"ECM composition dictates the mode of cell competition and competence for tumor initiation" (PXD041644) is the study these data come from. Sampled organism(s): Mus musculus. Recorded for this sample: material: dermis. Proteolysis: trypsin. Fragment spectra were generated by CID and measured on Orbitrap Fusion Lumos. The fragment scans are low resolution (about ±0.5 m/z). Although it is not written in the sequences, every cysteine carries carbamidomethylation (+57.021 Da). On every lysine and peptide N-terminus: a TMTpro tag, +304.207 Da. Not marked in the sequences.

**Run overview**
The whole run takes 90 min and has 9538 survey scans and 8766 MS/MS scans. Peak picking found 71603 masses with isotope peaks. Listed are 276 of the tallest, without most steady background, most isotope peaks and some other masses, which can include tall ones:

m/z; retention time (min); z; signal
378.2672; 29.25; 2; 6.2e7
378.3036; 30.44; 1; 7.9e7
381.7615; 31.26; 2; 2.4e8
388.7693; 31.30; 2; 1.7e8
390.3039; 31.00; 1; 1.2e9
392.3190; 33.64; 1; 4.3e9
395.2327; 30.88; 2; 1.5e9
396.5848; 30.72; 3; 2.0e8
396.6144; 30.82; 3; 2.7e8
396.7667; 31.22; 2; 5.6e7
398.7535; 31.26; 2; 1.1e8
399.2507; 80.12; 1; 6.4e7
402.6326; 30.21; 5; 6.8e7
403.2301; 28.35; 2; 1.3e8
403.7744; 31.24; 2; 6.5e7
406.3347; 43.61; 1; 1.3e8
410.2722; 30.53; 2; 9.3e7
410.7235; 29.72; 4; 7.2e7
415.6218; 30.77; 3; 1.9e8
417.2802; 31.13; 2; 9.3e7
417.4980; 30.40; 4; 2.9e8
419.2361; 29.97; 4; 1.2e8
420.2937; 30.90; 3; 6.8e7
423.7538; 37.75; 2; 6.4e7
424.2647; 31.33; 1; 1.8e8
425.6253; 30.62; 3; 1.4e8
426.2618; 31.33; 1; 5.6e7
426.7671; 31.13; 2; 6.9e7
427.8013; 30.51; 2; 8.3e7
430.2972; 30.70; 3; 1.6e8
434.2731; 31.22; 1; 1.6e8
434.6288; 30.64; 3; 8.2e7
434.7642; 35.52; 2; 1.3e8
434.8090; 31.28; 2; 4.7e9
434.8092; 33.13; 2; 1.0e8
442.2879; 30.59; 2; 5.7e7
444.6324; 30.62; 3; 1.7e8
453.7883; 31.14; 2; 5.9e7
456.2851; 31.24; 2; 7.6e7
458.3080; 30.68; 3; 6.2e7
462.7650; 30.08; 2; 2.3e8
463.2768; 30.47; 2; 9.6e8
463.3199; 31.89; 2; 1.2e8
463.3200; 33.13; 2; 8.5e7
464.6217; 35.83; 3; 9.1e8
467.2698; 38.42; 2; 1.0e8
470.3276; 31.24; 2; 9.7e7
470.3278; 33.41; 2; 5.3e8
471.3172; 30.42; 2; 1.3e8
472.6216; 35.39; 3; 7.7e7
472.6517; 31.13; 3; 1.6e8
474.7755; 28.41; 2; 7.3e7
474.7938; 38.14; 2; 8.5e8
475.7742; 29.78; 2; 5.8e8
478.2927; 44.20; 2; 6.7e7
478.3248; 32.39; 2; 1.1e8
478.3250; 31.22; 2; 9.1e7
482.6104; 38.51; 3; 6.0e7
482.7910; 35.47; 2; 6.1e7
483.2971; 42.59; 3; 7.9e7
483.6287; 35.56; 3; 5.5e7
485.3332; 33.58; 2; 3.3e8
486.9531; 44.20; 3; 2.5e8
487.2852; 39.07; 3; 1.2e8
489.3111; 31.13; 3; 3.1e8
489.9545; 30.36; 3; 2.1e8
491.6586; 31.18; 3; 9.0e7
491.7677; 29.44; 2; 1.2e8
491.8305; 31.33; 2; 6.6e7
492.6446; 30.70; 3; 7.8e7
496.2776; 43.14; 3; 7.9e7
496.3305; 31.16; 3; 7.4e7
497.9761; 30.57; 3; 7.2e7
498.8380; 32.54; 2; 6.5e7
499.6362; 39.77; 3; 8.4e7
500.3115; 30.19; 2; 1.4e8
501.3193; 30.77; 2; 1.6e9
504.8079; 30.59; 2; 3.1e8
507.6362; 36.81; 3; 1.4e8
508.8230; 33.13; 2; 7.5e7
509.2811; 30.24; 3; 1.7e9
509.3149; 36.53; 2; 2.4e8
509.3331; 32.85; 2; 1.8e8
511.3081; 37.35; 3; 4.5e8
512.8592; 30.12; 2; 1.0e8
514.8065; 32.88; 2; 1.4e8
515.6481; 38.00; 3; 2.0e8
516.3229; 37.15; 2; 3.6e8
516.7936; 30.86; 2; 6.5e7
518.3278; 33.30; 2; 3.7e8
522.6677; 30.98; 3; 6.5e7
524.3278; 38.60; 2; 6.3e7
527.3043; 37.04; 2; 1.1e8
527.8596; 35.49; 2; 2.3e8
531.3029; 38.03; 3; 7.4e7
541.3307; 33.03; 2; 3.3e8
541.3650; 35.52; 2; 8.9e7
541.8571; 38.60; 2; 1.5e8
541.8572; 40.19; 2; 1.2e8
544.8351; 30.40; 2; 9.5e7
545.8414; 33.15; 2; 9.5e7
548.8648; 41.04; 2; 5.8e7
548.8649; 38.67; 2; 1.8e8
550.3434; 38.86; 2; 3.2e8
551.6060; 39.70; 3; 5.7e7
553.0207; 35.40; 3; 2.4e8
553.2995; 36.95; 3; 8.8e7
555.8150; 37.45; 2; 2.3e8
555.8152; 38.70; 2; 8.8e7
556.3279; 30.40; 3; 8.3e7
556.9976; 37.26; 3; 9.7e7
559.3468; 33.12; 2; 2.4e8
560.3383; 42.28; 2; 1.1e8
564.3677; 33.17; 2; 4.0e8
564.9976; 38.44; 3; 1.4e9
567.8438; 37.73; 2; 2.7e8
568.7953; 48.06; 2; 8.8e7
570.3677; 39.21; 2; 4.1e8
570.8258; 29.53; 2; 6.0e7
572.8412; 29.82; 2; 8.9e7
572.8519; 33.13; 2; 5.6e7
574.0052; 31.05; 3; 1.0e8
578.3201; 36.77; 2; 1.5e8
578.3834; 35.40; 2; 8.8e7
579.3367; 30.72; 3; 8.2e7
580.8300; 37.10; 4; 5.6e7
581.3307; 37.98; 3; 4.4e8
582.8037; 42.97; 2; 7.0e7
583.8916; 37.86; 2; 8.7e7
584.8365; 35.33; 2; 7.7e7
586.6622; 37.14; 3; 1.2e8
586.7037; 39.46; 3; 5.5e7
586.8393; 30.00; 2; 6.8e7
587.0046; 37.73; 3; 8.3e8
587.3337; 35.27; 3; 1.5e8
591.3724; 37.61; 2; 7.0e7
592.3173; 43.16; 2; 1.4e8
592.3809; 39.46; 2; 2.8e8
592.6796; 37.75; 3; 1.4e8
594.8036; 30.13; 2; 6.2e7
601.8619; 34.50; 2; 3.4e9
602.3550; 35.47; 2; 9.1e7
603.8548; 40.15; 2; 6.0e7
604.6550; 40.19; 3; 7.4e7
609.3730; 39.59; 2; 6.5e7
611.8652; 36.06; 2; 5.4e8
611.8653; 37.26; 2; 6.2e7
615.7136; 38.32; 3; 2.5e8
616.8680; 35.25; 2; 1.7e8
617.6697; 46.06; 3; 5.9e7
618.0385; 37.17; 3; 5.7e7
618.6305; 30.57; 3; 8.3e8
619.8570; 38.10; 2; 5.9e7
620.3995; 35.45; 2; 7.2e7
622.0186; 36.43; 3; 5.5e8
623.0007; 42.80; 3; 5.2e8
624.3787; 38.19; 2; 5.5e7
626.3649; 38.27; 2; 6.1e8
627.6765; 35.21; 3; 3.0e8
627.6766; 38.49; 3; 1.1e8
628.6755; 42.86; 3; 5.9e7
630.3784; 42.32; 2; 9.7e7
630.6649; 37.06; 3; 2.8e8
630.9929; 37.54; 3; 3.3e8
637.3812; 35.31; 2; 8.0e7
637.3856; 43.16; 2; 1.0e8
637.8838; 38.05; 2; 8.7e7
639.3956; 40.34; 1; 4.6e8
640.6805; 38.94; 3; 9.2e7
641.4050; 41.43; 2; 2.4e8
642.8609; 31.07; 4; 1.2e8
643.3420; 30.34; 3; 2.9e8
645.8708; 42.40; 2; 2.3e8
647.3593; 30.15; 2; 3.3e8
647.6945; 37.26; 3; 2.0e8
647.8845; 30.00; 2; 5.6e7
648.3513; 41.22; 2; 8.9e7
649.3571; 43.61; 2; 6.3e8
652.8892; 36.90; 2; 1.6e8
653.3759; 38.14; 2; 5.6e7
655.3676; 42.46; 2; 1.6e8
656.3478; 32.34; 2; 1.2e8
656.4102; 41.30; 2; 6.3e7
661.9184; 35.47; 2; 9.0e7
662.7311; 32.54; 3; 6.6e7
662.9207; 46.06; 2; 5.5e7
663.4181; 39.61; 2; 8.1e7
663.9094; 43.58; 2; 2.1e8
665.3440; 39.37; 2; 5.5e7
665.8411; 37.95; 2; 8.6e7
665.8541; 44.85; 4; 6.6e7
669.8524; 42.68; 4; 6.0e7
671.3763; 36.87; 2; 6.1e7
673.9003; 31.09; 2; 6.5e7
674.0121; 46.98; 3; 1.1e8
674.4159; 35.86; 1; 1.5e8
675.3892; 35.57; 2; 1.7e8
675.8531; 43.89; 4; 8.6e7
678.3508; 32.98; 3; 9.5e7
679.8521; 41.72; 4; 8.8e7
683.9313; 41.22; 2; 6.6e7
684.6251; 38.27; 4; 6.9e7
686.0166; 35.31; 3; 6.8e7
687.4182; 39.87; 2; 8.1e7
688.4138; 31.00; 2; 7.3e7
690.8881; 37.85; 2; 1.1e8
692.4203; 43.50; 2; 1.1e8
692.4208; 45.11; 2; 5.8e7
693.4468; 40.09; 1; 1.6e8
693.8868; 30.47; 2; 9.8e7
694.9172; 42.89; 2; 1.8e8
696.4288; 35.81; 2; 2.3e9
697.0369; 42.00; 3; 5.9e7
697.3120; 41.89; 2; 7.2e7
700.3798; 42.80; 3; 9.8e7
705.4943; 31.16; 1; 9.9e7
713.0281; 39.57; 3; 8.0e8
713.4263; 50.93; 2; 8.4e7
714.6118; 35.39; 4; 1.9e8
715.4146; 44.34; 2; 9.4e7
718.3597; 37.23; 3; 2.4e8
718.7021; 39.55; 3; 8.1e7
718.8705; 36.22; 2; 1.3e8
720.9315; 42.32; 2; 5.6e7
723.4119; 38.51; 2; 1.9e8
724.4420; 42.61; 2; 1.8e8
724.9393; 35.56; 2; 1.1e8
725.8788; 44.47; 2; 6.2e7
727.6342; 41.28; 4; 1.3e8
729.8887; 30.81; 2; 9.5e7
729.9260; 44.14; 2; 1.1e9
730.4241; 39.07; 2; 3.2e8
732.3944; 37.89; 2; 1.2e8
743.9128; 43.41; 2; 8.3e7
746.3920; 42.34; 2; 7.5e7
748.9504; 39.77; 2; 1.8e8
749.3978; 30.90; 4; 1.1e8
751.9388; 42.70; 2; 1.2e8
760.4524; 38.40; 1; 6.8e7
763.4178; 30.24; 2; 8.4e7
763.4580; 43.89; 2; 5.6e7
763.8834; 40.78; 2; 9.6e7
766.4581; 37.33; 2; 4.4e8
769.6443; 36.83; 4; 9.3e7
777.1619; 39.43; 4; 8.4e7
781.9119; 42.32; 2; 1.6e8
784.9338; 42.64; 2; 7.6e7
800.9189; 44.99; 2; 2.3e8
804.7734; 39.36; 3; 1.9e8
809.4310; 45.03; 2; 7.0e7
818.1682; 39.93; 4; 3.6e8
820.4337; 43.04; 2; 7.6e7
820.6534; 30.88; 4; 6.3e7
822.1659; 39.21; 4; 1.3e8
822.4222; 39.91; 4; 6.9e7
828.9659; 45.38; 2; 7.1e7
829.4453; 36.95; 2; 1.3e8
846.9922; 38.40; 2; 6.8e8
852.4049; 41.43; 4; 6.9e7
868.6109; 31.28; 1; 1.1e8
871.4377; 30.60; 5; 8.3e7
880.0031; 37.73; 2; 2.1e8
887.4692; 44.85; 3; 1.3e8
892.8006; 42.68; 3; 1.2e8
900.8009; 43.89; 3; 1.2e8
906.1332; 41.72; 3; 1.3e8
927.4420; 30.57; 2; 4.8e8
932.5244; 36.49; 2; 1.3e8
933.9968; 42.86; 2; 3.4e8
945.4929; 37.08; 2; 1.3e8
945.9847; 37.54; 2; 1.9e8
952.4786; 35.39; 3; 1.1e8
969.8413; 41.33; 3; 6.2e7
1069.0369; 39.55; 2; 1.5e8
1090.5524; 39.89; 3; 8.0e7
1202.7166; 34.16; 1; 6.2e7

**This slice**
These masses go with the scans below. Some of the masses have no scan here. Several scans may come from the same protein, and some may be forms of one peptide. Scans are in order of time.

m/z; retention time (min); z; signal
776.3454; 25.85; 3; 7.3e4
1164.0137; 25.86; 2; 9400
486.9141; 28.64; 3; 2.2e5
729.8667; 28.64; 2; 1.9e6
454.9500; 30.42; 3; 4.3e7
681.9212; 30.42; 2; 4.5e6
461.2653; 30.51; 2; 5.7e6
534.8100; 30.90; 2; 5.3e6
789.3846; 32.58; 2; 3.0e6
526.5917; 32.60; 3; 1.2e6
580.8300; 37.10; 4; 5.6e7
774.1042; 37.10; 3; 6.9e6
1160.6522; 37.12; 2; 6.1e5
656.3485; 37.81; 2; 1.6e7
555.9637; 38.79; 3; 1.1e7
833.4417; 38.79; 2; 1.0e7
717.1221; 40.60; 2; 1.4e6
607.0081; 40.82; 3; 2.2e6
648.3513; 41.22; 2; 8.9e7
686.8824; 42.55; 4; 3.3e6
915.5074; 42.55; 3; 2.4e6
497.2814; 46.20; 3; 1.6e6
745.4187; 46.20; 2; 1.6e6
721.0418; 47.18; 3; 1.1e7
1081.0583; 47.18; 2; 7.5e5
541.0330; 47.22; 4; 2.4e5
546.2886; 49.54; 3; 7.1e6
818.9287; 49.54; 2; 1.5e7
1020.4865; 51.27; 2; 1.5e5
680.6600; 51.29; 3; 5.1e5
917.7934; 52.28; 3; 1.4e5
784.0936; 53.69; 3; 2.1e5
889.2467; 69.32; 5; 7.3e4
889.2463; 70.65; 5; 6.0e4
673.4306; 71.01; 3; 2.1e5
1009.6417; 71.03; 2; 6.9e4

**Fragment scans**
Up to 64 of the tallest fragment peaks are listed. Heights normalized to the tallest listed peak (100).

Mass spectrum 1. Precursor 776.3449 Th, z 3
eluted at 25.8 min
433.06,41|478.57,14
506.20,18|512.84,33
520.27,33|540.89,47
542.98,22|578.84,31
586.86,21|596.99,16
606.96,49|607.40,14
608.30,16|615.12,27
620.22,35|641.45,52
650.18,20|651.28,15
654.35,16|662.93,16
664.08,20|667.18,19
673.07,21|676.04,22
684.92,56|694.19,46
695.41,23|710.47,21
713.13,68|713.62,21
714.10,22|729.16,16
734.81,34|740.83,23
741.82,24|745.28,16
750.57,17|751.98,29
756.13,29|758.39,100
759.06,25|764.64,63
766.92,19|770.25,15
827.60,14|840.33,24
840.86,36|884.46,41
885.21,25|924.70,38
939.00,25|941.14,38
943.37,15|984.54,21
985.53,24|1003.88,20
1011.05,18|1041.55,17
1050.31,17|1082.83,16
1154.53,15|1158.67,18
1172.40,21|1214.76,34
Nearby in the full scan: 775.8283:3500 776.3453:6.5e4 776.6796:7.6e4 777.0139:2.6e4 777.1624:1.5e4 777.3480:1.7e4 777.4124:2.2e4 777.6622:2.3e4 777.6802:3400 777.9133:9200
Fragment assignments: y5 (433.06), y6 +S (520.27), y7 +S (606.96), y8 +Y (770.25), y10 +GG (884.46), y11 +G (941.14), y14 +SGS (1172.40), y14++ (586.86), y15++ +G (615.12), b3 +GGS (506.20), b5 +GG (620.22), b7 +GY (840.33), b9 +GS (984.54), b10 +G (1041.55), b14++ (650.18), b15++ +S (694.19), b14-H2O++ (641.45), b15-H2O++ (684.92), b21-H2O++ (939.00)
Candidate: GGSGGGYGSGGGSGSGGGYSSGGGSR
Match confidence: very strong
Source protein: Keratin, type II cytoskeletal 2 epidermal (Krt2, Q3TTY5) (or a close relative)

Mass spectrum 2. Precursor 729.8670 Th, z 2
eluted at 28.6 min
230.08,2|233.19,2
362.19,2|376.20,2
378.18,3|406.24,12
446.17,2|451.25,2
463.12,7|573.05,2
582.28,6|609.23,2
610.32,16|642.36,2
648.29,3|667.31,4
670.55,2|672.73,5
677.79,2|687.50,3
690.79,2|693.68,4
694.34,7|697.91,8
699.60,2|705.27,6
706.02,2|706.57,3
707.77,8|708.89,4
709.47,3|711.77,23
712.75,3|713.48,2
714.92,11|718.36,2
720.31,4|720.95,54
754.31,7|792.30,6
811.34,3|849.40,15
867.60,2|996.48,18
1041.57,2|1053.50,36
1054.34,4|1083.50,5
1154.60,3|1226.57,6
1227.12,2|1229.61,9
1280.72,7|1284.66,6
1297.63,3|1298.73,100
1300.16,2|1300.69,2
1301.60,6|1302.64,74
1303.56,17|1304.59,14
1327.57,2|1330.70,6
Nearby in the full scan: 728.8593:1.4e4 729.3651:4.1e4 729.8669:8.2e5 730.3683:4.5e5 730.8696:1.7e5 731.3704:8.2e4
Fragment assignments: y4 (376.20), y7 +GQS (648.29), y8 +G (705.27), y9 +S (792.30), y10 +G (849.40), y12 +GF (1053.50), b1 +T (406.24), b3 +GF (610.32), b4 +G (667.31), b5 +S (754.31), b6 +G (811.34), b9 +GQS (1083.50), b12 +SGG (1284.66), a1 (378.18), a3 (582.28), y11 or b8 (996.48), parent-H2O++ (720.95), y12 M+1 (1054.34)
Candidate: TGFGSGGQSSGGR
Match confidence: very strong
Source protein: Keratin, type II cytoskeletal 2 epidermal (Krt2, Q3TTY5) (or a close relative)

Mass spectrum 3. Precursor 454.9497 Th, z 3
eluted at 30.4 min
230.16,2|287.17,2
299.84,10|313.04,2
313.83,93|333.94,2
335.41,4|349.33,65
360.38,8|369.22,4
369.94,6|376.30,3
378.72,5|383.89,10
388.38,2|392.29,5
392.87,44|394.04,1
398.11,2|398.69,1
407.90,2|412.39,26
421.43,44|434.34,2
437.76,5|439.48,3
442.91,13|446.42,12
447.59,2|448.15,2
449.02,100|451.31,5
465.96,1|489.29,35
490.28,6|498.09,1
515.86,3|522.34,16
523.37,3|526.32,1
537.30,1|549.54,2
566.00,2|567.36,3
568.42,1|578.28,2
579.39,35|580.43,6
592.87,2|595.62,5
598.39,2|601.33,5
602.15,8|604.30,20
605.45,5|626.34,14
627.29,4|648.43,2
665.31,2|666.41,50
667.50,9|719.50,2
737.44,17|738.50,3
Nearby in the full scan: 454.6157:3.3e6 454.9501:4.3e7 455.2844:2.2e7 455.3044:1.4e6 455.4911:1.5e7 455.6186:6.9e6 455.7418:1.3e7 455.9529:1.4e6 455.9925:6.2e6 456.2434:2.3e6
Fragment assignments: y1 +K (451.31), y2 +A (522.34), y3 +G (579.39), y4 +S (666.41), y5 +A (737.44), y5++ (369.22), y6++ +H (437.76), b1 +A (376.30), b2 +L (489.29), b3 +H (626.34), b3++ (313.83), b4++ +A (349.33), b5++ +S (392.87), b6++ +G (421.43), b5-H2O++ (383.89), b6-H2O++ (412.39), parent-H2O+++ (449.02), b2 M+1 (490.28), y2 M+1 (523.37), y3 M+1 (580.43), b3 M+1 (627.29), y4 M+1 (667.50), y5 M+1 (738.50)
Candidate: ALHASGAK
Match confidence: very strong
Source protein: Carbonyl reductase [NADPH] 2 (Cbr2, P08074)

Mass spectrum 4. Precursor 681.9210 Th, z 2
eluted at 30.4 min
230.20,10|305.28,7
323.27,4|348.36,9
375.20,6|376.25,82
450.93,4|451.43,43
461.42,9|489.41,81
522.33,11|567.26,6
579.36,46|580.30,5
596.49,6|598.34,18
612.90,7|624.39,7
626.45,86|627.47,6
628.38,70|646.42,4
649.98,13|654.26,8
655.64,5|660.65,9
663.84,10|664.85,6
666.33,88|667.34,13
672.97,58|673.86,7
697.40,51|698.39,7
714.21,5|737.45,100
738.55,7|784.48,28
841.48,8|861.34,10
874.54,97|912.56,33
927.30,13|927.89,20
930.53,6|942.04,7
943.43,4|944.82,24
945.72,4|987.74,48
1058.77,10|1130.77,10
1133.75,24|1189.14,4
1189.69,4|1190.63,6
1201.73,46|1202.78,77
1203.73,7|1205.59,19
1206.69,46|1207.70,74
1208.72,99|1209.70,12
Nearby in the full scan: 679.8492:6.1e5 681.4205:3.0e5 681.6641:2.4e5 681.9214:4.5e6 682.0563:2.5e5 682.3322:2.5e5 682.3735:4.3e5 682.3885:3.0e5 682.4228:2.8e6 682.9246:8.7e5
Same neutral mass as scan 3, at another charge and at about the same time. Shared peaks include scan 3's b1, b2, b3, y1, y2, y3, y4 and y5.
Fragment assignments: y1 +K (451.43), y2 +A (522.33), y3 +G (579.36), y4 +S (666.33), y5 +A (737.45), y6 +H (874.54), y7 +L (987.74), b1 +A (376.25), b2 +L (489.41), b3 +H (626.45), b4 +A (697.40), b5 +S (784.48), b6 +G (841.48), b7 +A (912.56), a1 (348.36), a2 (461.42), a3 (598.34), parent-H2O++ (672.97), y3 M+1 (580.30), b3 M+1 (627.47), y4 M+1 (667.34), b4 M+1 (698.39), y5 M+1 (738.55)
Candidate: ALHASGAK
Match confidence: very strong
Source protein: Carbonyl reductase [NADPH] 2 (Cbr2, P08074)

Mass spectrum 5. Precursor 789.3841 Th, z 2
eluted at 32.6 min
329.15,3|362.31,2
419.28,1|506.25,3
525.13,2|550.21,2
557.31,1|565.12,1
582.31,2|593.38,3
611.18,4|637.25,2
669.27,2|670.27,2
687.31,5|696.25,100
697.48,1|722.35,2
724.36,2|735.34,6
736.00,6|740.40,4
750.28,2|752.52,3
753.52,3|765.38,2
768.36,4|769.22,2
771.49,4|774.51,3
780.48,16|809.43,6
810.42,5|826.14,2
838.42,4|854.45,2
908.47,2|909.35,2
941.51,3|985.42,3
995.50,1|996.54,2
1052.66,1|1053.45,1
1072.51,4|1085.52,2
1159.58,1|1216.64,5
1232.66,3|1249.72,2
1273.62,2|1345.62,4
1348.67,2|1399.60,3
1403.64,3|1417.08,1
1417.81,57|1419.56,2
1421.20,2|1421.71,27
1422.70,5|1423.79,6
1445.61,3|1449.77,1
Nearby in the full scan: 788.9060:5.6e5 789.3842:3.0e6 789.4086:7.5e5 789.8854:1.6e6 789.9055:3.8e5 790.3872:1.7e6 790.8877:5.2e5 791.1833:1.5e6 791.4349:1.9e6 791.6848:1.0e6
Fragment assignments: y7 (637.25), y10 +GGS (838.42), y11 +F (985.42), y12 +S (1072.51), y14 +GS (1216.64), b1 +G (362.31), b3 +GS (506.25), b4 +S (593.38), b5 +F (740.40), b7 +GG (854.45), b8 +S (941.51), b10 +SG (1085.52), b11 +F (1232.66), b14 +GGG (1403.64), y4-NH3 (329.15), parent-H2O++ (780.48)
Candidate: GGSSFGGSSGFGGGR
Match confidence: strong
Source protein: Keratin, type II cytoskeletal 2 epidermal (Krt2, Q3TTY5) (or a close relative)

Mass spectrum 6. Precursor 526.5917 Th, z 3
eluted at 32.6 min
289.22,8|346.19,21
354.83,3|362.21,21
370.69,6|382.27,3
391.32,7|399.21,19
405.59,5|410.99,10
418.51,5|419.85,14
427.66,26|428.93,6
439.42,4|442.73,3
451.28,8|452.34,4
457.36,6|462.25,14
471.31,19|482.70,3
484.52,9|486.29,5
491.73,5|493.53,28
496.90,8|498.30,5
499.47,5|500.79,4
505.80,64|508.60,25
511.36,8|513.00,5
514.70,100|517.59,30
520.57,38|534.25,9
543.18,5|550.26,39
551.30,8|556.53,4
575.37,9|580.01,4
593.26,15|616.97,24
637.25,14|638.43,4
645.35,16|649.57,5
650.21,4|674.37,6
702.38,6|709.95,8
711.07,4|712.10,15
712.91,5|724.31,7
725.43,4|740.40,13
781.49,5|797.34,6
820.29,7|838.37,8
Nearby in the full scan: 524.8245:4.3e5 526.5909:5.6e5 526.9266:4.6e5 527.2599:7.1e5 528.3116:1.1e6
The same neutral mass as scan 5, at another charge and at about the same time. Recurring here: that scan's b1, b4, b5, y7 and y10.
Fragment assignments: y3 +GGR (289.22), y4 +G (346.19), y6 +GF (550.26), y7 +S (637.25), y8 +S (724.31), y10 +GG (838.37), y10++ (419.85), y11++ +F (493.53), b1 +G (362.21), b4 +GSS (593.26), b5 +F (740.40), b6 +G (797.34), b7++ +G (427.66), b8++ +S (471.31), b9++ +S (514.70), b11++ +GF (616.97), b12++ +G (645.35), b4-H2O (575.37), b8-H2O++ (462.25), b9-H2O++ (505.80), b10-H2O++ (534.25), parent-H2O+++ (520.57), y6 M+1 (551.30), y7 M+1 (638.43), y8 M+1 (725.43)
Candidate: GGSSFGGSSGFGGGR
Match confidence: very strong
Source protein: Keratin, type II cytoskeletal 2 epidermal (Krt2, Q3TTY5) (or a close relative)

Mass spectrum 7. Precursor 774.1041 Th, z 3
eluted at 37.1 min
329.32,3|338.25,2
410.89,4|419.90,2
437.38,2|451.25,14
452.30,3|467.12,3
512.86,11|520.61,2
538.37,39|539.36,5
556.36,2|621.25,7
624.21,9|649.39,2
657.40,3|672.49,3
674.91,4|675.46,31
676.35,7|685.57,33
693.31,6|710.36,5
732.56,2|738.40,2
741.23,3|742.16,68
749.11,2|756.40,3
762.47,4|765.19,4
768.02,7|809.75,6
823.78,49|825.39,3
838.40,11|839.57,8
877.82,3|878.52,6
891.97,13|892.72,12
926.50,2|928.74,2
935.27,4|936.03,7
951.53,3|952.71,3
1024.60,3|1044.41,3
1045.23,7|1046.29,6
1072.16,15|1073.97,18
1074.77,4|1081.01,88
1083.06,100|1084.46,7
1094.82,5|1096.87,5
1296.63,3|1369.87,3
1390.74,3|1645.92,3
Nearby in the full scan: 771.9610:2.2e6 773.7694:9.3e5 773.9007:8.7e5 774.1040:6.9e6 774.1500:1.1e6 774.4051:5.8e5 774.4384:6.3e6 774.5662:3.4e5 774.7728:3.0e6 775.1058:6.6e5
Fragment assignments: y1 +K (451.25), y2 +S (538.37), y3 +H (675.46), y3++ (338.25), y4 +Y (838.40), y4++ (419.90), y5 +L (951.53), y8 +SEE (1296.63), y10++ +AE (749.11), b4 (1024.60), b4++ (512.86), b5++ +S (556.36), b7 +EE (1369.87), b7++ (685.57), b8++ +L (742.16), b9 +Y (1645.92), b9++ (823.78), b10++ +H (891.97), b11+++ +S (624.21), y3-H2O (657.40), b3-NH3 (878.52), y1 M+1 (452.30), y2 M+1 (539.36), y3 M+1 (676.35)
Candidate: SKAESEELYHSK
Match confidence: very strong
Source protein: Keratin, type II cytoskeletal 2 epidermal (Krt2, Q3TTY5) (or a close relative)

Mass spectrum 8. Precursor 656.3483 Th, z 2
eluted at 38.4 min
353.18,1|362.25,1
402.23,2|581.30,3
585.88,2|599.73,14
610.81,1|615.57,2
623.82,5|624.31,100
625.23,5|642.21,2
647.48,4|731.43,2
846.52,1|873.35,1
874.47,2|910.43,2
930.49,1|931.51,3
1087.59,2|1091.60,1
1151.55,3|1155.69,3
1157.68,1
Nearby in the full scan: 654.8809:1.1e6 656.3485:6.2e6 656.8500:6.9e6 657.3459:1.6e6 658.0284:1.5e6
Fragment assignments: y3 +LNR (402.23), b2 +M(ox)E (581.30), b5 +ISE (910.43), parent-H2O++ (647.48)
Candidate: M(ox)EISELNR
Match confidence: strong
Source protein: Keratin, type II cytoskeletal 2 epidermal (Krt2, Q3TTY5) (or a close relative)

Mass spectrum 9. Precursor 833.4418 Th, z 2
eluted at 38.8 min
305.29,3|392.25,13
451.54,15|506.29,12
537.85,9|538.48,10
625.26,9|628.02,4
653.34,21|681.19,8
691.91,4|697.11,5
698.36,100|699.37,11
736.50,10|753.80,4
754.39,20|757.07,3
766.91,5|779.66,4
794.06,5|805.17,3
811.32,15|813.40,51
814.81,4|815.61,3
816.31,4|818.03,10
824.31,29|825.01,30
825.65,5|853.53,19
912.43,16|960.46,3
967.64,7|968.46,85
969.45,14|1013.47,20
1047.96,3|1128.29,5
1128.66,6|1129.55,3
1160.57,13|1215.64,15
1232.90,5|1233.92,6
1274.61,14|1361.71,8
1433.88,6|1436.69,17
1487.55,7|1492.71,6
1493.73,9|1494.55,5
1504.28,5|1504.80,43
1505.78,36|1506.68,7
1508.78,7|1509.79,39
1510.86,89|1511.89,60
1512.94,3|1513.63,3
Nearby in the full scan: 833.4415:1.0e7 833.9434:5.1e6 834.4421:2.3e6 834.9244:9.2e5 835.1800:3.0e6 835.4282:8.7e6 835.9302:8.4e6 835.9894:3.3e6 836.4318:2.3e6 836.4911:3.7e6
Fragment assignments: y2 +SK (538.48), y3 +C (698.36), y4 +D (813.40), y5 +V (912.43), y6 +T (1013.47), y7 +F (1160.57), y8 +N (1274.61), b1 +S (392.25), b2 +N (506.29), b3 +F (653.34), b4 +T (754.39), b5 +V (853.53), b6 +D (968.46), b7 +C (1128.66), b8 +S (1215.64), b4-H2O (736.50), a3 (625.26), parent-H2O++ (824.31), y3 M+1 (699.37), b6 M+1 (969.45), b7 M+1 (1129.55)
Candidate: SNFTVDCSK
Match confidence: very strong
Source protein: Filamin-A (Flna, Q8BTM8)

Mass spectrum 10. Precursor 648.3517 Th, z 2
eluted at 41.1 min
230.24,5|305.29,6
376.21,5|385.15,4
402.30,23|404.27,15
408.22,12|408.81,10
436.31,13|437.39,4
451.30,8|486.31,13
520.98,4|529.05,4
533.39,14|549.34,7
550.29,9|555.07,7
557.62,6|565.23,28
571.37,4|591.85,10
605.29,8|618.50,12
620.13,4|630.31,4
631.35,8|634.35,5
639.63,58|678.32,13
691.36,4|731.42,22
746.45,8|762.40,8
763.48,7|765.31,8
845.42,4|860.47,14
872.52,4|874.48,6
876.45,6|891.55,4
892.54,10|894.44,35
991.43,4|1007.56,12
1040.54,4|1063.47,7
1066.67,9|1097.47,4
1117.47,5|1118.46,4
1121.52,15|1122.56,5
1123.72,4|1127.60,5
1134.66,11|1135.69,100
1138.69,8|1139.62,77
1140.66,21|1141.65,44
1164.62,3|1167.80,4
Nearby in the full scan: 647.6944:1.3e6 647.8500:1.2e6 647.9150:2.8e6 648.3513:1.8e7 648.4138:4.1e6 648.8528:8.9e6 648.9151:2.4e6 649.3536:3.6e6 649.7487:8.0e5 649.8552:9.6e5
Relative to scan 8, the neutral mass is about 15.99 Da lighter. The peaks in common include scan 8's y3. Shifted by that mass: that scan's b2 to 565.23, b5 to 894.44.
Fragment assignments: y3 +LNR (402.30), y5 +SE (618.50), y6 +I (731.42), y7 +E (860.47), b1 +M (436.31), b2 +E (565.23), b3 +I (678.32), b4 +S (765.31), b5 +E (894.44), b6 +L (1007.56), b7 +N (1121.52), y3-NH3 (385.15), b5-H2O (876.45), a1 (408.22), parent-H2O++ (639.63), b1 M+1 (437.39), b7 M+1 (1122.56)
Candidate: MEISELNR
Match confidence: very strong
Source protein: Keratin, type II cytoskeletal 2 epidermal (Krt2, Q3TTY5) (or a close relative)

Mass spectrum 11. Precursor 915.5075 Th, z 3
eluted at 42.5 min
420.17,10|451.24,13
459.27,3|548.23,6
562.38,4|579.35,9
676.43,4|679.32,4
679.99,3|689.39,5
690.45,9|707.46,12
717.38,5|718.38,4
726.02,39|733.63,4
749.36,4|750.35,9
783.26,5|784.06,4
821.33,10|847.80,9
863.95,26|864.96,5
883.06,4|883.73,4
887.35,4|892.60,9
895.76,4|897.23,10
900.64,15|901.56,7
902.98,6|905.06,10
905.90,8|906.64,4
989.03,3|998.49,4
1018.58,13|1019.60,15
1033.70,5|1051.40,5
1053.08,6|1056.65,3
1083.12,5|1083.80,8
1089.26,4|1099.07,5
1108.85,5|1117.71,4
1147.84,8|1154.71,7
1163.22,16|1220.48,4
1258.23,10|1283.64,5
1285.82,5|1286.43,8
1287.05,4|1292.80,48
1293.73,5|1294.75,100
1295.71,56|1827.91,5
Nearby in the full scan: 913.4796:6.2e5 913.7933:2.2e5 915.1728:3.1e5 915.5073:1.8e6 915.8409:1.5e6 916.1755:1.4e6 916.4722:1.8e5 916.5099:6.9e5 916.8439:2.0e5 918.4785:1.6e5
Fragment assignments: y1 +K (451.24), y2 +Q (579.35), y3 +Q (707.46), y5++ +PL (459.27), y6 +T (1018.58), y7++ +K (726.02), y9++ +QD (847.80), y13++ (1033.70), y14++ +M (1099.07), y15++ +Q (1163.22), b1 +D (420.17), b2 +Q (548.23), b3 +M (679.32), b4 +A (750.35), b5 +A (821.33), b7 +TE (1051.40), b9 +QD (1294.75), b10++ +K (863.95), b11 +T (1827.91), b13++ +PL (1019.60), b14++ +Q (1083.80), b15++ +Q (1147.84), y2-NH3 (562.38), y3-NH3 (690.45), y10-H2O++ (902.98), y12-H2O++ (989.03), b9 M+1 (1295.71)
Candidate: DQMAATEQDKTPLQQK
Match confidence: very strong
Source protein: Sarcoplasmic/endoplasmic reticulum calcium ATPase 1 (Atp2a1, Q8R429)

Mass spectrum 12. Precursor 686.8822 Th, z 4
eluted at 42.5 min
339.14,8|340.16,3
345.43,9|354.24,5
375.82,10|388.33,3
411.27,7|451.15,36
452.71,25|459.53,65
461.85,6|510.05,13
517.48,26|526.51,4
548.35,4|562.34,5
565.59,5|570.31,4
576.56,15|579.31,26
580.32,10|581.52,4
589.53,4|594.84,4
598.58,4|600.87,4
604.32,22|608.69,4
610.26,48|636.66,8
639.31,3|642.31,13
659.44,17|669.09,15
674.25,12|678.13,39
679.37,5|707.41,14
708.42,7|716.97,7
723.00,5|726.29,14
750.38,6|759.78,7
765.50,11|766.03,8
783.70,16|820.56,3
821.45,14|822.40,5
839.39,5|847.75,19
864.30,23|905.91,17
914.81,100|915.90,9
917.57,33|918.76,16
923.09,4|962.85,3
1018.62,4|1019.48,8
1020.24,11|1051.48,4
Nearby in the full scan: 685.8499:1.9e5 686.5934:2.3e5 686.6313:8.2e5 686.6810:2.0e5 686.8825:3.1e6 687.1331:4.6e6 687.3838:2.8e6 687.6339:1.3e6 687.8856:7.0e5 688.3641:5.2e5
The same neutral mass as scan 11, at another charge and at about the same time. Shared peaks include that scan's b10++, b13++, y1, y2, y3, y5++, y6 and y9++.
Fragment assignments: y1 +K (451.15), y2 +Q (579.31), y3 +Q (707.41), y3++ (354.24), y4 +L (820.56), y5 +P (917.57), y5++ (459.53), y6 +T (1018.62), y6++ (510.05), y8++ +DK (783.70), y9++ +Q (847.75), y11+++ +TE (642.31), b2 +DQ (548.35), b4 +MA (750.38), b4++ (375.82), b5 +A (821.45), b7 +TE (1051.48), b10++ +QDK (864.30), b11++ +T (914.81), b13++ +PL (1019.48), y2-NH3 (562.34), b11-NH3++ or b11-H2O++ (905.91), y2 M+1 (580.32), y3 M+1 (708.42), b5 M+1 (822.40), y5 M+1 (918.76)
Candidate: DQMAATEQDKTPLQQK
Match confidence: very strong
Source protein: Sarcoplasmic/endoplasmic reticulum calcium ATPase 1 (Atp2a1, Q8R429)

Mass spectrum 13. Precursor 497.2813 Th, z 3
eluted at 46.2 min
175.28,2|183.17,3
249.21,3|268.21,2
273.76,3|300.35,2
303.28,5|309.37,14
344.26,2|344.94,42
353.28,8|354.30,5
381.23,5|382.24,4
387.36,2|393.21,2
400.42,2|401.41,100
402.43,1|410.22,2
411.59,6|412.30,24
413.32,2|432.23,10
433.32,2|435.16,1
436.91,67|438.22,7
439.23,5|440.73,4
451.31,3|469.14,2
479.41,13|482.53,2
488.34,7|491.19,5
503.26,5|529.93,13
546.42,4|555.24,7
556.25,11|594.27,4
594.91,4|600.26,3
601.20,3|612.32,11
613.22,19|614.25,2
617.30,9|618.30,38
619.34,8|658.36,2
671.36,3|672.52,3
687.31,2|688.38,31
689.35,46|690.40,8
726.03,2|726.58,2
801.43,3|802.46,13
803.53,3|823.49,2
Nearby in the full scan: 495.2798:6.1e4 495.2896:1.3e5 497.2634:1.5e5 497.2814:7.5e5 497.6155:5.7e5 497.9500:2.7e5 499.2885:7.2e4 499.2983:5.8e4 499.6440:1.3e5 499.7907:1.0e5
Fragment assignments: y2 +QR (303.28), y3 +E (432.23), y4 +A (503.26), y5 +D (618.30), y6 +A (689.35), y7 +I (802.46), b2 +LQ (546.42), b3 +A (617.30), b4 +A (688.38), b5++ +I (401.41), b6++ +A (436.91), b8++ +DA (529.93), b3++ or y5++ (309.37), y6++ or b4++ (344.94), y3 M+1 (433.32), y5 M+1 (619.34), y6 M+1 (690.40), y7 M+1 (803.53)
Candidate: LQAAIADAEQR
Match confidence: very strong
Source protein: Keratin, type II cytoskeletal 6A (Krt6a, P50446) (or a close relative)

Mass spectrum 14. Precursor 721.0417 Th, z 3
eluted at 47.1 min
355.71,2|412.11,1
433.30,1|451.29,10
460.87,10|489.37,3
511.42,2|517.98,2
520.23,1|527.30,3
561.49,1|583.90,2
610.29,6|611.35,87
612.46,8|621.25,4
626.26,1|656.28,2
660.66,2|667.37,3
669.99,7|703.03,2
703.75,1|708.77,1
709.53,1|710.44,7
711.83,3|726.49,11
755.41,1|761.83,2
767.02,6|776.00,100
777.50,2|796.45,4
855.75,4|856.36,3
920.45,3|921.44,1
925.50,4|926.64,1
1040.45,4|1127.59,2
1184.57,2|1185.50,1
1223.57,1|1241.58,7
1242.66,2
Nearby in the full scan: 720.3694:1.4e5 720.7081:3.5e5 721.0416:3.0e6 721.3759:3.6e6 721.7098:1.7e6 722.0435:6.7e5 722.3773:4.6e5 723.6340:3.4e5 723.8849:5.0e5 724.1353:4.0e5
Fragment assignments: y1 +K (451.29), y2 +C (611.35), y3 +V (710.44), y5 +PL (920.45), y5++ (460.87), y6++ +G (489.37), y7++ +G (517.98), b4 (667.37), b5 +E (796.45), b6 +E (925.50), b7 +D (1040.45), b9 +SG (1184.57), b10 +G (1241.58), b10++ (621.25), b11++ +P (669.99), b12++ +L (726.49), b13++ +V (776.00), b9-H2O++ (583.90), b13-H2O++ (767.02), y2 M+1 (612.46), y5 M+1 (921.44), b6 M+1 (926.64), b9 M+1 (1185.50), b10 M+1 (1242.66)
Candidate: GASFEEDSGGPLVCK
Match confidence: very strong
Source protein: Granzyme C (Gzmc, P08882)

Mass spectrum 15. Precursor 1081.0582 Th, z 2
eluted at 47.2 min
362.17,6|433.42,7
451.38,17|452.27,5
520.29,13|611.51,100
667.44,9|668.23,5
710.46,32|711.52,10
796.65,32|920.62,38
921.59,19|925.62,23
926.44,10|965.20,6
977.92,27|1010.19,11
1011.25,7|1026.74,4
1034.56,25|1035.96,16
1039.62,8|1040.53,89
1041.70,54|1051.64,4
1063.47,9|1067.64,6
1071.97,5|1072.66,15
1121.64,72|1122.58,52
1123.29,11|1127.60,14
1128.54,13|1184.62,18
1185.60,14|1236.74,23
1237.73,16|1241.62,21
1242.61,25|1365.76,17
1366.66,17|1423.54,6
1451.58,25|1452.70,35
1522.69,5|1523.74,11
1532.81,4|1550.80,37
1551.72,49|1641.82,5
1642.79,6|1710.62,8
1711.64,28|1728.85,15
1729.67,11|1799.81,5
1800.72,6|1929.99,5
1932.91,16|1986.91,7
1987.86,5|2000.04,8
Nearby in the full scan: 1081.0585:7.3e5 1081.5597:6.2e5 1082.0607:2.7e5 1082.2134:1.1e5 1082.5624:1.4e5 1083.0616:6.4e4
The same neutral mass as scan 14, in a different charge state and at about the same time. Recurring here: scan 14's b6, b7, b9, b10, y1, y2, y3 and y5.
Fragment assignments: y1 +K (451.38), y2 +C (611.51), y3 +V (710.46), y5 +PL (920.62), y7 +GG (1034.56), y8 +S (1121.64), y9 +D (1236.74), y10 +E (1365.76), y12 +FE (1641.82), y13 +S (1728.85), y14 +A (1799.81), b1 +G (362.17), b3 +AS (520.29), b4 +F (667.44), b5 +E (796.65), b6 +E (925.62), b7 +D (1040.53), b8 +S (1127.60), b9 +G (1184.62), b10 +G (1241.62), b13 +PLV (1550.80), b13-H2O (1532.81), parent-H2O++ (1071.97), y1 M+1 (452.27), y3 M+1 (711.52), y5 M+1 (921.59), b6 M+1 (926.44), b7 M+1 (1041.70), y8 M+1 (1122.58), b9 M+1 (1185.60), y9 M+1 (1237.73), y10 M+1 (1366.66), y12 M+1 (1642.79), y13 M+1 (1729.67), y14 M+1 (1800.72)
Candidate: GASFEEDSGGPLVCK
Match confidence: very strong
Source protein: Granzyme C (Gzmc, P08882)

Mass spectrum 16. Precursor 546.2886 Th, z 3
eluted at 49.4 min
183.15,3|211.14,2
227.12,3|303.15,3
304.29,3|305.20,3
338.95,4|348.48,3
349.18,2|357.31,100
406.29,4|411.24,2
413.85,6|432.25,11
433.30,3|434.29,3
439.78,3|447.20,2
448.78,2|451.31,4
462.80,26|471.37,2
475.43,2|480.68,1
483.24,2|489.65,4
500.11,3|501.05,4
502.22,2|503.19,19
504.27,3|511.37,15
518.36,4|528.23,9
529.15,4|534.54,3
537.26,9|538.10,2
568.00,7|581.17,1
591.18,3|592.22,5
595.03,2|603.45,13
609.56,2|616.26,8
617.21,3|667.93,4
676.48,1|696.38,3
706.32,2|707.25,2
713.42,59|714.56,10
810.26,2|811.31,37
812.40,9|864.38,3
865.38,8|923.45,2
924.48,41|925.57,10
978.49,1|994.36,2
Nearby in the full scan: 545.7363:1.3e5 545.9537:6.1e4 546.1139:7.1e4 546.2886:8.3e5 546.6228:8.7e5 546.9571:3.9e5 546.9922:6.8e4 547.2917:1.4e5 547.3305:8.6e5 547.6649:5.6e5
Fragment assignments: y2 +QR (303.15), y3 +E (432.25), y4 +A (503.19), y5 +L (616.26), y6 +P (713.42), y6++ (357.31), y7++ +L (413.85), b4 (811.31), b5 +L (924.48), b6++ +P (511.37), b8++ +LA (603.45), b9++ +E (667.93), y8-H2O (923.45), y3 M+1 (433.30), y4 M+1 (504.27), y5 M+1 (617.21), y6 M+1 (714.56), b4 M+1 (812.40), b5 M+1 (925.57)
Candidate: EFDDLPLAEQR
Match confidence: very strong
Source protein: Sarcoplasmic/endoplasmic reticulum calcium ATPase 1 (Atp2a1, Q8R429)

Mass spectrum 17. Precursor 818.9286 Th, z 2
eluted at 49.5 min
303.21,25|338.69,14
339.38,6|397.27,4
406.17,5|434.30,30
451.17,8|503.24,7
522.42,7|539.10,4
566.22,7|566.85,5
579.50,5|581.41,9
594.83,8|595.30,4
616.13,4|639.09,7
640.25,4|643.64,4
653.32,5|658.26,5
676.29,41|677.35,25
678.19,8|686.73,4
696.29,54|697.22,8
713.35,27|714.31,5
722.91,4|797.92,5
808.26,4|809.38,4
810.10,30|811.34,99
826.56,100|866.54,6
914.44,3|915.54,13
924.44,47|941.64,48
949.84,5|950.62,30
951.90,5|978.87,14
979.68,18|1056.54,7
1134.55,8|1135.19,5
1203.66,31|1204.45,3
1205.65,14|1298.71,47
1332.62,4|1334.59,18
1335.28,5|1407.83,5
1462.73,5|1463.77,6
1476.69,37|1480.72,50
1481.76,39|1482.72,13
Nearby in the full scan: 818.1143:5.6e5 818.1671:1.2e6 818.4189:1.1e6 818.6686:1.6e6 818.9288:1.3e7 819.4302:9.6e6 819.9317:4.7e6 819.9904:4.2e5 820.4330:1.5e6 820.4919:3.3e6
Same neutral mass as scan 16, in a different charge state and at about the same time. The peaks in common include that scan's b4, b5, y2, y4 and y6.
Fragment assignments: y2 +QR (303.21), y4 +AE (503.24), y6 +PL (713.35), y7 +L (826.56), y8 +D (941.64), y9 +D (1056.54), y10 +F (1203.66), b1 +E (434.30), b2 +F (581.41), b3 +D (696.29), b4 +D (811.34), b5 +L (924.44), b7 +PL (1134.55), b8 +A (1205.65), b9 +E (1334.59), b10 +Q (1462.73), y7-NH3 (809.38), a1 (406.17), parent-H2O++ (810.10), b3 M+1 (697.22), y6 M+1 (714.31)
Candidate: EFDDLPLAEQR
Match confidence: very strong
Source protein: Sarcoplasmic/endoplasmic reticulum calcium ATPase 1 (Atp2a1, Q8R429)

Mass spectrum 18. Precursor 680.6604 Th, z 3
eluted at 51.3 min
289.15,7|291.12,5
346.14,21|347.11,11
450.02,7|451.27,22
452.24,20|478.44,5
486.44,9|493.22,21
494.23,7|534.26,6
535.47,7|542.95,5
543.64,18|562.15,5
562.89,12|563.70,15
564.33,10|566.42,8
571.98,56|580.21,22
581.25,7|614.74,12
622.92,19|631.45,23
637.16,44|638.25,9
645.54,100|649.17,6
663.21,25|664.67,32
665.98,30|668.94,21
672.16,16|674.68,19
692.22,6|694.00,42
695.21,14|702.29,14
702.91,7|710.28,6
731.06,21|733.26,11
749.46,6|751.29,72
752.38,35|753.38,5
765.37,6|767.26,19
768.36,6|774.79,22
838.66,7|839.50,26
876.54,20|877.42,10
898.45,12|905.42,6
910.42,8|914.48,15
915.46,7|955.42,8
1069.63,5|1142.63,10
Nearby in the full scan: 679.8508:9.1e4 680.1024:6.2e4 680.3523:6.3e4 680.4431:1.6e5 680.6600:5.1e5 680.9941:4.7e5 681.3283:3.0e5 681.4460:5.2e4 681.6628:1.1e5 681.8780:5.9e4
Fragment assignments: y3 +GGR (289.15), y4 +G (346.14), y5 +F (493.22), y6 +S (580.21), y9 +GGG (751.29), y10 +F (898.45), y11 +G (955.42), y11++ (478.44), y13++ +GG (535.47), y14++ +G (563.70), y16++ +GF (665.98), b5 (710.28), b6 +G (767.26), b7 +F (914.48), b10++ +GGG (543.64), b11 +G (1142.63), b11++ (571.98), b12++ +F (645.54), b14++ +GG (702.29), b15++ +G (731.06), b16++ +S (774.79), b18++ +FG (876.54), y6-H2O (562.15), y9-H2O (733.26), b5-H2O (692.22), b10-H2O++ (534.26), b11-H2O++ (562.89), b13-H2O++ (664.67), b16-H2O++ (765.37), y7 or y15++ (637.16), parent-H2O+++ (674.68), y5 M+1 (494.23), y6 M+1 (581.25), y9 M+1 (752.38), b6 M+1 (768.36), b7 M+1 (915.46)
Candidate: FGGGSGFGGGGFGGGSFGGGR
Match confidence: very strong
Source protein: Keratin, type II cytoskeletal 2 epidermal (Krt2, Q3TTY5) (or a close relative)

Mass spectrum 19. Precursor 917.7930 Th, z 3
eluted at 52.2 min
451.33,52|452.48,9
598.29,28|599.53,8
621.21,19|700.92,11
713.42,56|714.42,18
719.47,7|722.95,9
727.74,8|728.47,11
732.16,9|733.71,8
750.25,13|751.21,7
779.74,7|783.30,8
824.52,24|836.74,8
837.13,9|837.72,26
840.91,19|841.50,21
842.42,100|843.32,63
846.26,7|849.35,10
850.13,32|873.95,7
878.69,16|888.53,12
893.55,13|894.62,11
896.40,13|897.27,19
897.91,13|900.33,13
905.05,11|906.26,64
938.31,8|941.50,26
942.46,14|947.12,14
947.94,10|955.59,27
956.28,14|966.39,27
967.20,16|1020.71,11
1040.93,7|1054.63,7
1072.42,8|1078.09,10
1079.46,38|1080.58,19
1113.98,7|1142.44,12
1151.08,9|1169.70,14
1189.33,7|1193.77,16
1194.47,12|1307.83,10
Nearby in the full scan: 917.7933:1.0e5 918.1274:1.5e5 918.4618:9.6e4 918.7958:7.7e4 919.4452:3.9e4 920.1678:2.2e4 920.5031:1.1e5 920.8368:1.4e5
Fragment assignments: y1 +K (451.33), y2 +F (598.29), y3 +D (713.42), y4 +E (842.42), y5 +V (941.50), y6 +L (1054.63), y7 +D (1169.70), y9++ +M(ox)Q (722.95), y10++ +N (779.74), y11++ +N (837.13), y12++ +L (893.55), b3 +TSQ (621.21), b4 +E (750.25), b6 +SE (966.39), b7 +L (1079.46), b8 +N (1193.77), b10++ +NM(ox) (727.74), b12++ +QD (849.35), b13++ +L (906.26), b14++ +V (955.59), b17++ +EDF (1151.08), y4-H2O (824.52), y1 M+1 (452.48), y3 M+1 (714.42), b4 M+1 (751.21), y4 M+1 (843.32), y5 M+1 (942.46), b6 M+1 (967.20), b7 M+1 (1080.58)
Candidate: TSQESELNNM(ox)QDLVEDFK
Match confidence: very strong
Source protein: Keratin, type II cytoskeletal 2 epidermal (Krt2, Q3TTY5) (or a close relative)

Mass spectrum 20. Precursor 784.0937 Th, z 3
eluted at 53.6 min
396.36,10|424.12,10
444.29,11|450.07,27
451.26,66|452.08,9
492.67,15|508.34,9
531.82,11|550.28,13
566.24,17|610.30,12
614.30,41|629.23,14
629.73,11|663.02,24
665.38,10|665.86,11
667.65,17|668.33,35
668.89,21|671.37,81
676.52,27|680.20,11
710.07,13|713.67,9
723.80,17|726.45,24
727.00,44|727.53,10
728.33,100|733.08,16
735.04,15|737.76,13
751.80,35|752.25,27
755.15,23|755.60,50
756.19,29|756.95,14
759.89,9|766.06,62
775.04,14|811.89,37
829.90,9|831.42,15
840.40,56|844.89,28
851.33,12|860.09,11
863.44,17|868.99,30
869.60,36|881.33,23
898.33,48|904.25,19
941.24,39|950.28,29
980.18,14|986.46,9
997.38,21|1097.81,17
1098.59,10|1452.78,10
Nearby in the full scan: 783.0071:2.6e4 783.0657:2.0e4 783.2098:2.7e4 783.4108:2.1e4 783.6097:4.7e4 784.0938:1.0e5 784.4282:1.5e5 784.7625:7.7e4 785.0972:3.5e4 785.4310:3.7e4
Fragment assignments: y1 +K (451.26), y2 +Y (614.30), y3 +G (671.37), y4 +G (728.33), y6 +GL (898.33), b8 (881.33), b14++ (727.00), b15++ +G (755.60), b16++ +L (811.89), b17++ +G (840.40), b18++ +G (868.99), b8-H2O (863.44), b13-H2O++ (668.33), b17-H2O++ (831.42), b18-H2O++ (860.09), y7 or a10 (997.38), b14 or y12-NH3 (1452.78), y1 M+1 (452.08)
Candidate: GGSGGGGFGSQSLVGLGGYK
Match confidence: strong
Source protein: Keratin, type II cytoskeletal 2 epidermal (Krt2, Q3TTY5) (or a close relative)

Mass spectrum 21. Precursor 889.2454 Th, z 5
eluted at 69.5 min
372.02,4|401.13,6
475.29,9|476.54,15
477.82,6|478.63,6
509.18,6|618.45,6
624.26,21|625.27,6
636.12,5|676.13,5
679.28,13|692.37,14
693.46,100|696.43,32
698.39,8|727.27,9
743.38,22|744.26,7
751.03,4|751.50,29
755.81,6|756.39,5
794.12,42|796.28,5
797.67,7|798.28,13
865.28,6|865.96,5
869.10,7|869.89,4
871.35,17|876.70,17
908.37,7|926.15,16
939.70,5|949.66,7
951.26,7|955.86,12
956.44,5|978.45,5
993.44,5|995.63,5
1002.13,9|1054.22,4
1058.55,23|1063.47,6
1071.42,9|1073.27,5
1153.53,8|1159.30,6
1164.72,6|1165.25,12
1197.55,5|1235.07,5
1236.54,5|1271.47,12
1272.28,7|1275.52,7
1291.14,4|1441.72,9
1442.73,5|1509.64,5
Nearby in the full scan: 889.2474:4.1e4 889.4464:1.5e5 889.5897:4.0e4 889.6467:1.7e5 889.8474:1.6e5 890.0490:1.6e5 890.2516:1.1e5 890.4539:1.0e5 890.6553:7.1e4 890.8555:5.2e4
Fragment assignments: y3 +EPR (401.13), y8++ (477.82)
Candidate: VGPVSAVGVTAAEEEPPSPTEPRTEAPEPTEAPEPTEEPR as its M+1 isotope
Match confidence: very weak
Alternative assignments: DMMVICWLCERSQEHRGHQTALIEEVGQEYK as its M+1 isotope, very weak
Source protein: Tenascin XB (Tnxb, A0A5F8MPH8), if the peptide is right

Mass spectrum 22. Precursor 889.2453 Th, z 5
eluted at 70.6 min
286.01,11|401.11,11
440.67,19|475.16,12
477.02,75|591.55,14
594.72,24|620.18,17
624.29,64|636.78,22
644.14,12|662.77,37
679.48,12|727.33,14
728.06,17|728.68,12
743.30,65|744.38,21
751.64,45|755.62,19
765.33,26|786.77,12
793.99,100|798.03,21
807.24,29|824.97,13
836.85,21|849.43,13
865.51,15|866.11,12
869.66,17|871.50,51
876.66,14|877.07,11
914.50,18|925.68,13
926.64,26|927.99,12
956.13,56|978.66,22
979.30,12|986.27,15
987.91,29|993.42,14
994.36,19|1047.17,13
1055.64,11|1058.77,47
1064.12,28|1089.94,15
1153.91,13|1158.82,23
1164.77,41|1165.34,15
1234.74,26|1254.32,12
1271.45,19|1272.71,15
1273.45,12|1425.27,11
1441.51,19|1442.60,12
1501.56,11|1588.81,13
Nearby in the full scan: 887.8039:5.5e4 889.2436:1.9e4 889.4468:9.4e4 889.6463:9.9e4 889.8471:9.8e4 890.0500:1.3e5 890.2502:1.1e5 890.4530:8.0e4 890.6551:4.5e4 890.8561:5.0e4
Fragment assignments: nothing assigned
Candidate: no confident match

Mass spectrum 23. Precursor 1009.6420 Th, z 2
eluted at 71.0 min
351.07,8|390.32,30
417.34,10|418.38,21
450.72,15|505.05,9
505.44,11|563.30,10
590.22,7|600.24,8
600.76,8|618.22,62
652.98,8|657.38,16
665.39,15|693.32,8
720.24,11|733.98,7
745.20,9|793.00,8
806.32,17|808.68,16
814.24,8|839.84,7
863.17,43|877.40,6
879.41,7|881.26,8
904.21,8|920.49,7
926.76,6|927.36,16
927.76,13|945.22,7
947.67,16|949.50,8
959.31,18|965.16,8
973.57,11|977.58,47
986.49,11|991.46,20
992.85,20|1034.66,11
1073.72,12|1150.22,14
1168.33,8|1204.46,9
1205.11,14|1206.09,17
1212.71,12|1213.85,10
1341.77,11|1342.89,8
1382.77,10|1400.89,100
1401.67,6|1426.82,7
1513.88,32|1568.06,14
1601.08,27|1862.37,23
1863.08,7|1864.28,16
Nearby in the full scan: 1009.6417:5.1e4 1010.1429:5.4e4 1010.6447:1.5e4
Fragment assignments: y4 (806.32), y6 +LD (1034.66), y10 (1400.89), y11 +L (1513.88), y12 +S (1601.08), b1 +I (418.38), b2 +S (505.44), b3 +L (618.22), b6 +PVI (927.76), b9 +GLD (1212.71), b10 +E (1341.77), b12 +LL (1568.06), y7-H2O (1073.72), b3-H2O (600.24), a1 (390.32), a11 (1426.82), b9 M+1 (1213.85), b10 M+1 (1342.89)
Candidate: ISLPVIGLDELLK
Match confidence: very strong
Source protein: Sarcoplasmic/endoplasmic reticulum calcium ATPase 1 (Atp2a1, Q8R429)

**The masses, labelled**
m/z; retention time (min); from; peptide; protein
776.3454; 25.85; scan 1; GGSGGGYGSGGGSGSGGGYSSGGGSR; Krt2 (or a close relative)
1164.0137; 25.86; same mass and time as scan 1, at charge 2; GGSGGGYGSGGGSGSGGGYSSGGGSR; Krt2 (or a close relative)
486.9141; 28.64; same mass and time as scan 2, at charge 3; TGFGSGGQSSGGR; Krt2 (or a close relative)
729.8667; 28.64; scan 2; TGFGSGGQSSGGR; Krt2 (or a close relative)
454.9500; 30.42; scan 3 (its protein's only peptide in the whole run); ALHASGAK; Cbr2 (rests on one peptide)
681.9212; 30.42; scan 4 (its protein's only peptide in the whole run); ALHASGAK; Cbr2 (rests on one peptide)
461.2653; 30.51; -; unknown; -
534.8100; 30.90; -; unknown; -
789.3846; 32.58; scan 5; GGSSFGGSSGFGGGR; Krt2 (or a close relative)
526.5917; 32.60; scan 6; GGSSFGGSSGFGGGR; Krt2 (or a close relative)
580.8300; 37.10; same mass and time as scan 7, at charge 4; SKAESEELYHSK; Krt2 (or a close relative)
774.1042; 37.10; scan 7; SKAESEELYHSK; Krt2 (or a close relative)
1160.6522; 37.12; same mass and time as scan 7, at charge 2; SKAESEELYHSK; Krt2 (or a close relative)
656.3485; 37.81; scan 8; M(ox)EISELNR; Krt2 (or a close relative)
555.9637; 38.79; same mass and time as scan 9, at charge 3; SNFTVDCSK; Flna
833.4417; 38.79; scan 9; SNFTVDCSK; Flna
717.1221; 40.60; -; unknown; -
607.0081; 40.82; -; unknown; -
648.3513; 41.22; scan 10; MEISELNR; Krt2 (or a close relative)
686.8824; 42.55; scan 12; DQMAATEQDKTPLQQK; Atp2a1
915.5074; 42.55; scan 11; DQMAATEQDKTPLQQK; Atp2a1
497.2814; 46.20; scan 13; LQAAIADAEQR; Krt6a (or a close relative)
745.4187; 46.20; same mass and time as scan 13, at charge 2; LQAAIADAEQR; Krt6a (or a close relative)
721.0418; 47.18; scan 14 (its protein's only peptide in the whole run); GASFEEDSGGPLVCK; Gzmc (rests on one peptide)
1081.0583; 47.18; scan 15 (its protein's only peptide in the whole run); GASFEEDSGGPLVCK; Gzmc (rests on one peptide)
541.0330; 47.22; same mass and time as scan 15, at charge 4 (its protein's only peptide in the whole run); GASFEEDSGGPLVCK; Gzmc (rests on one peptide)
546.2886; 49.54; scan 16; EFDDLPLAEQR; Atp2a1
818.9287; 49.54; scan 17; EFDDLPLAEQR; Atp2a1
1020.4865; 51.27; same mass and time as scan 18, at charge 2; FGGGSGFGGGGFGGGSFGGGR; Krt2 (or a close relative)
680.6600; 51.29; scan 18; FGGGSGFGGGGFGGGSFGGGR; Krt2 (or a close relative)
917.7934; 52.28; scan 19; TSQESELNNM(ox)QDLVEDFK; Krt2 (or a close relative)
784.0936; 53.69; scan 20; GGSGGGGFGSQSLVGLGGYK; Krt2 (or a close relative)
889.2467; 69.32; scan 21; VGPVSAVGVTAAEEEPPSPTEPRTEAPEPTEAPEPTEEPR as its M+1 isotope (only a guess); Tnxb, if the peptide is right
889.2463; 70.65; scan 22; unknown; -
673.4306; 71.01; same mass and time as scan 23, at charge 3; ISLPVIGLDELLK; Atp2a1
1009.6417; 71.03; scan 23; ISLPVIGLDELLK; Atp2a1

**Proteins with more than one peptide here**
- Scans 1, 2, 5, 6, 7, 8, 10, 18, 19 and 20: 8 peptides of Keratin, type II cytoskeletal 2 epidermal (Krt2, Q3TTY5). These scans cover residues 53-72, 86-100, 132-152, 269-286, 384-395, 415-422, 537-549 and 608-633 of its 707 residues. 1 of the peptides could also come from a close relative.
- Scans 11, 12, 16, 17 and 23: 3 peptides of Sarcoplasmic/endoplasmic reticulum calcium ATPase 1 (Atp2a1, Q8R429). These scans cover residues 237-252, 657-667 and 973-985 of its 994 residues.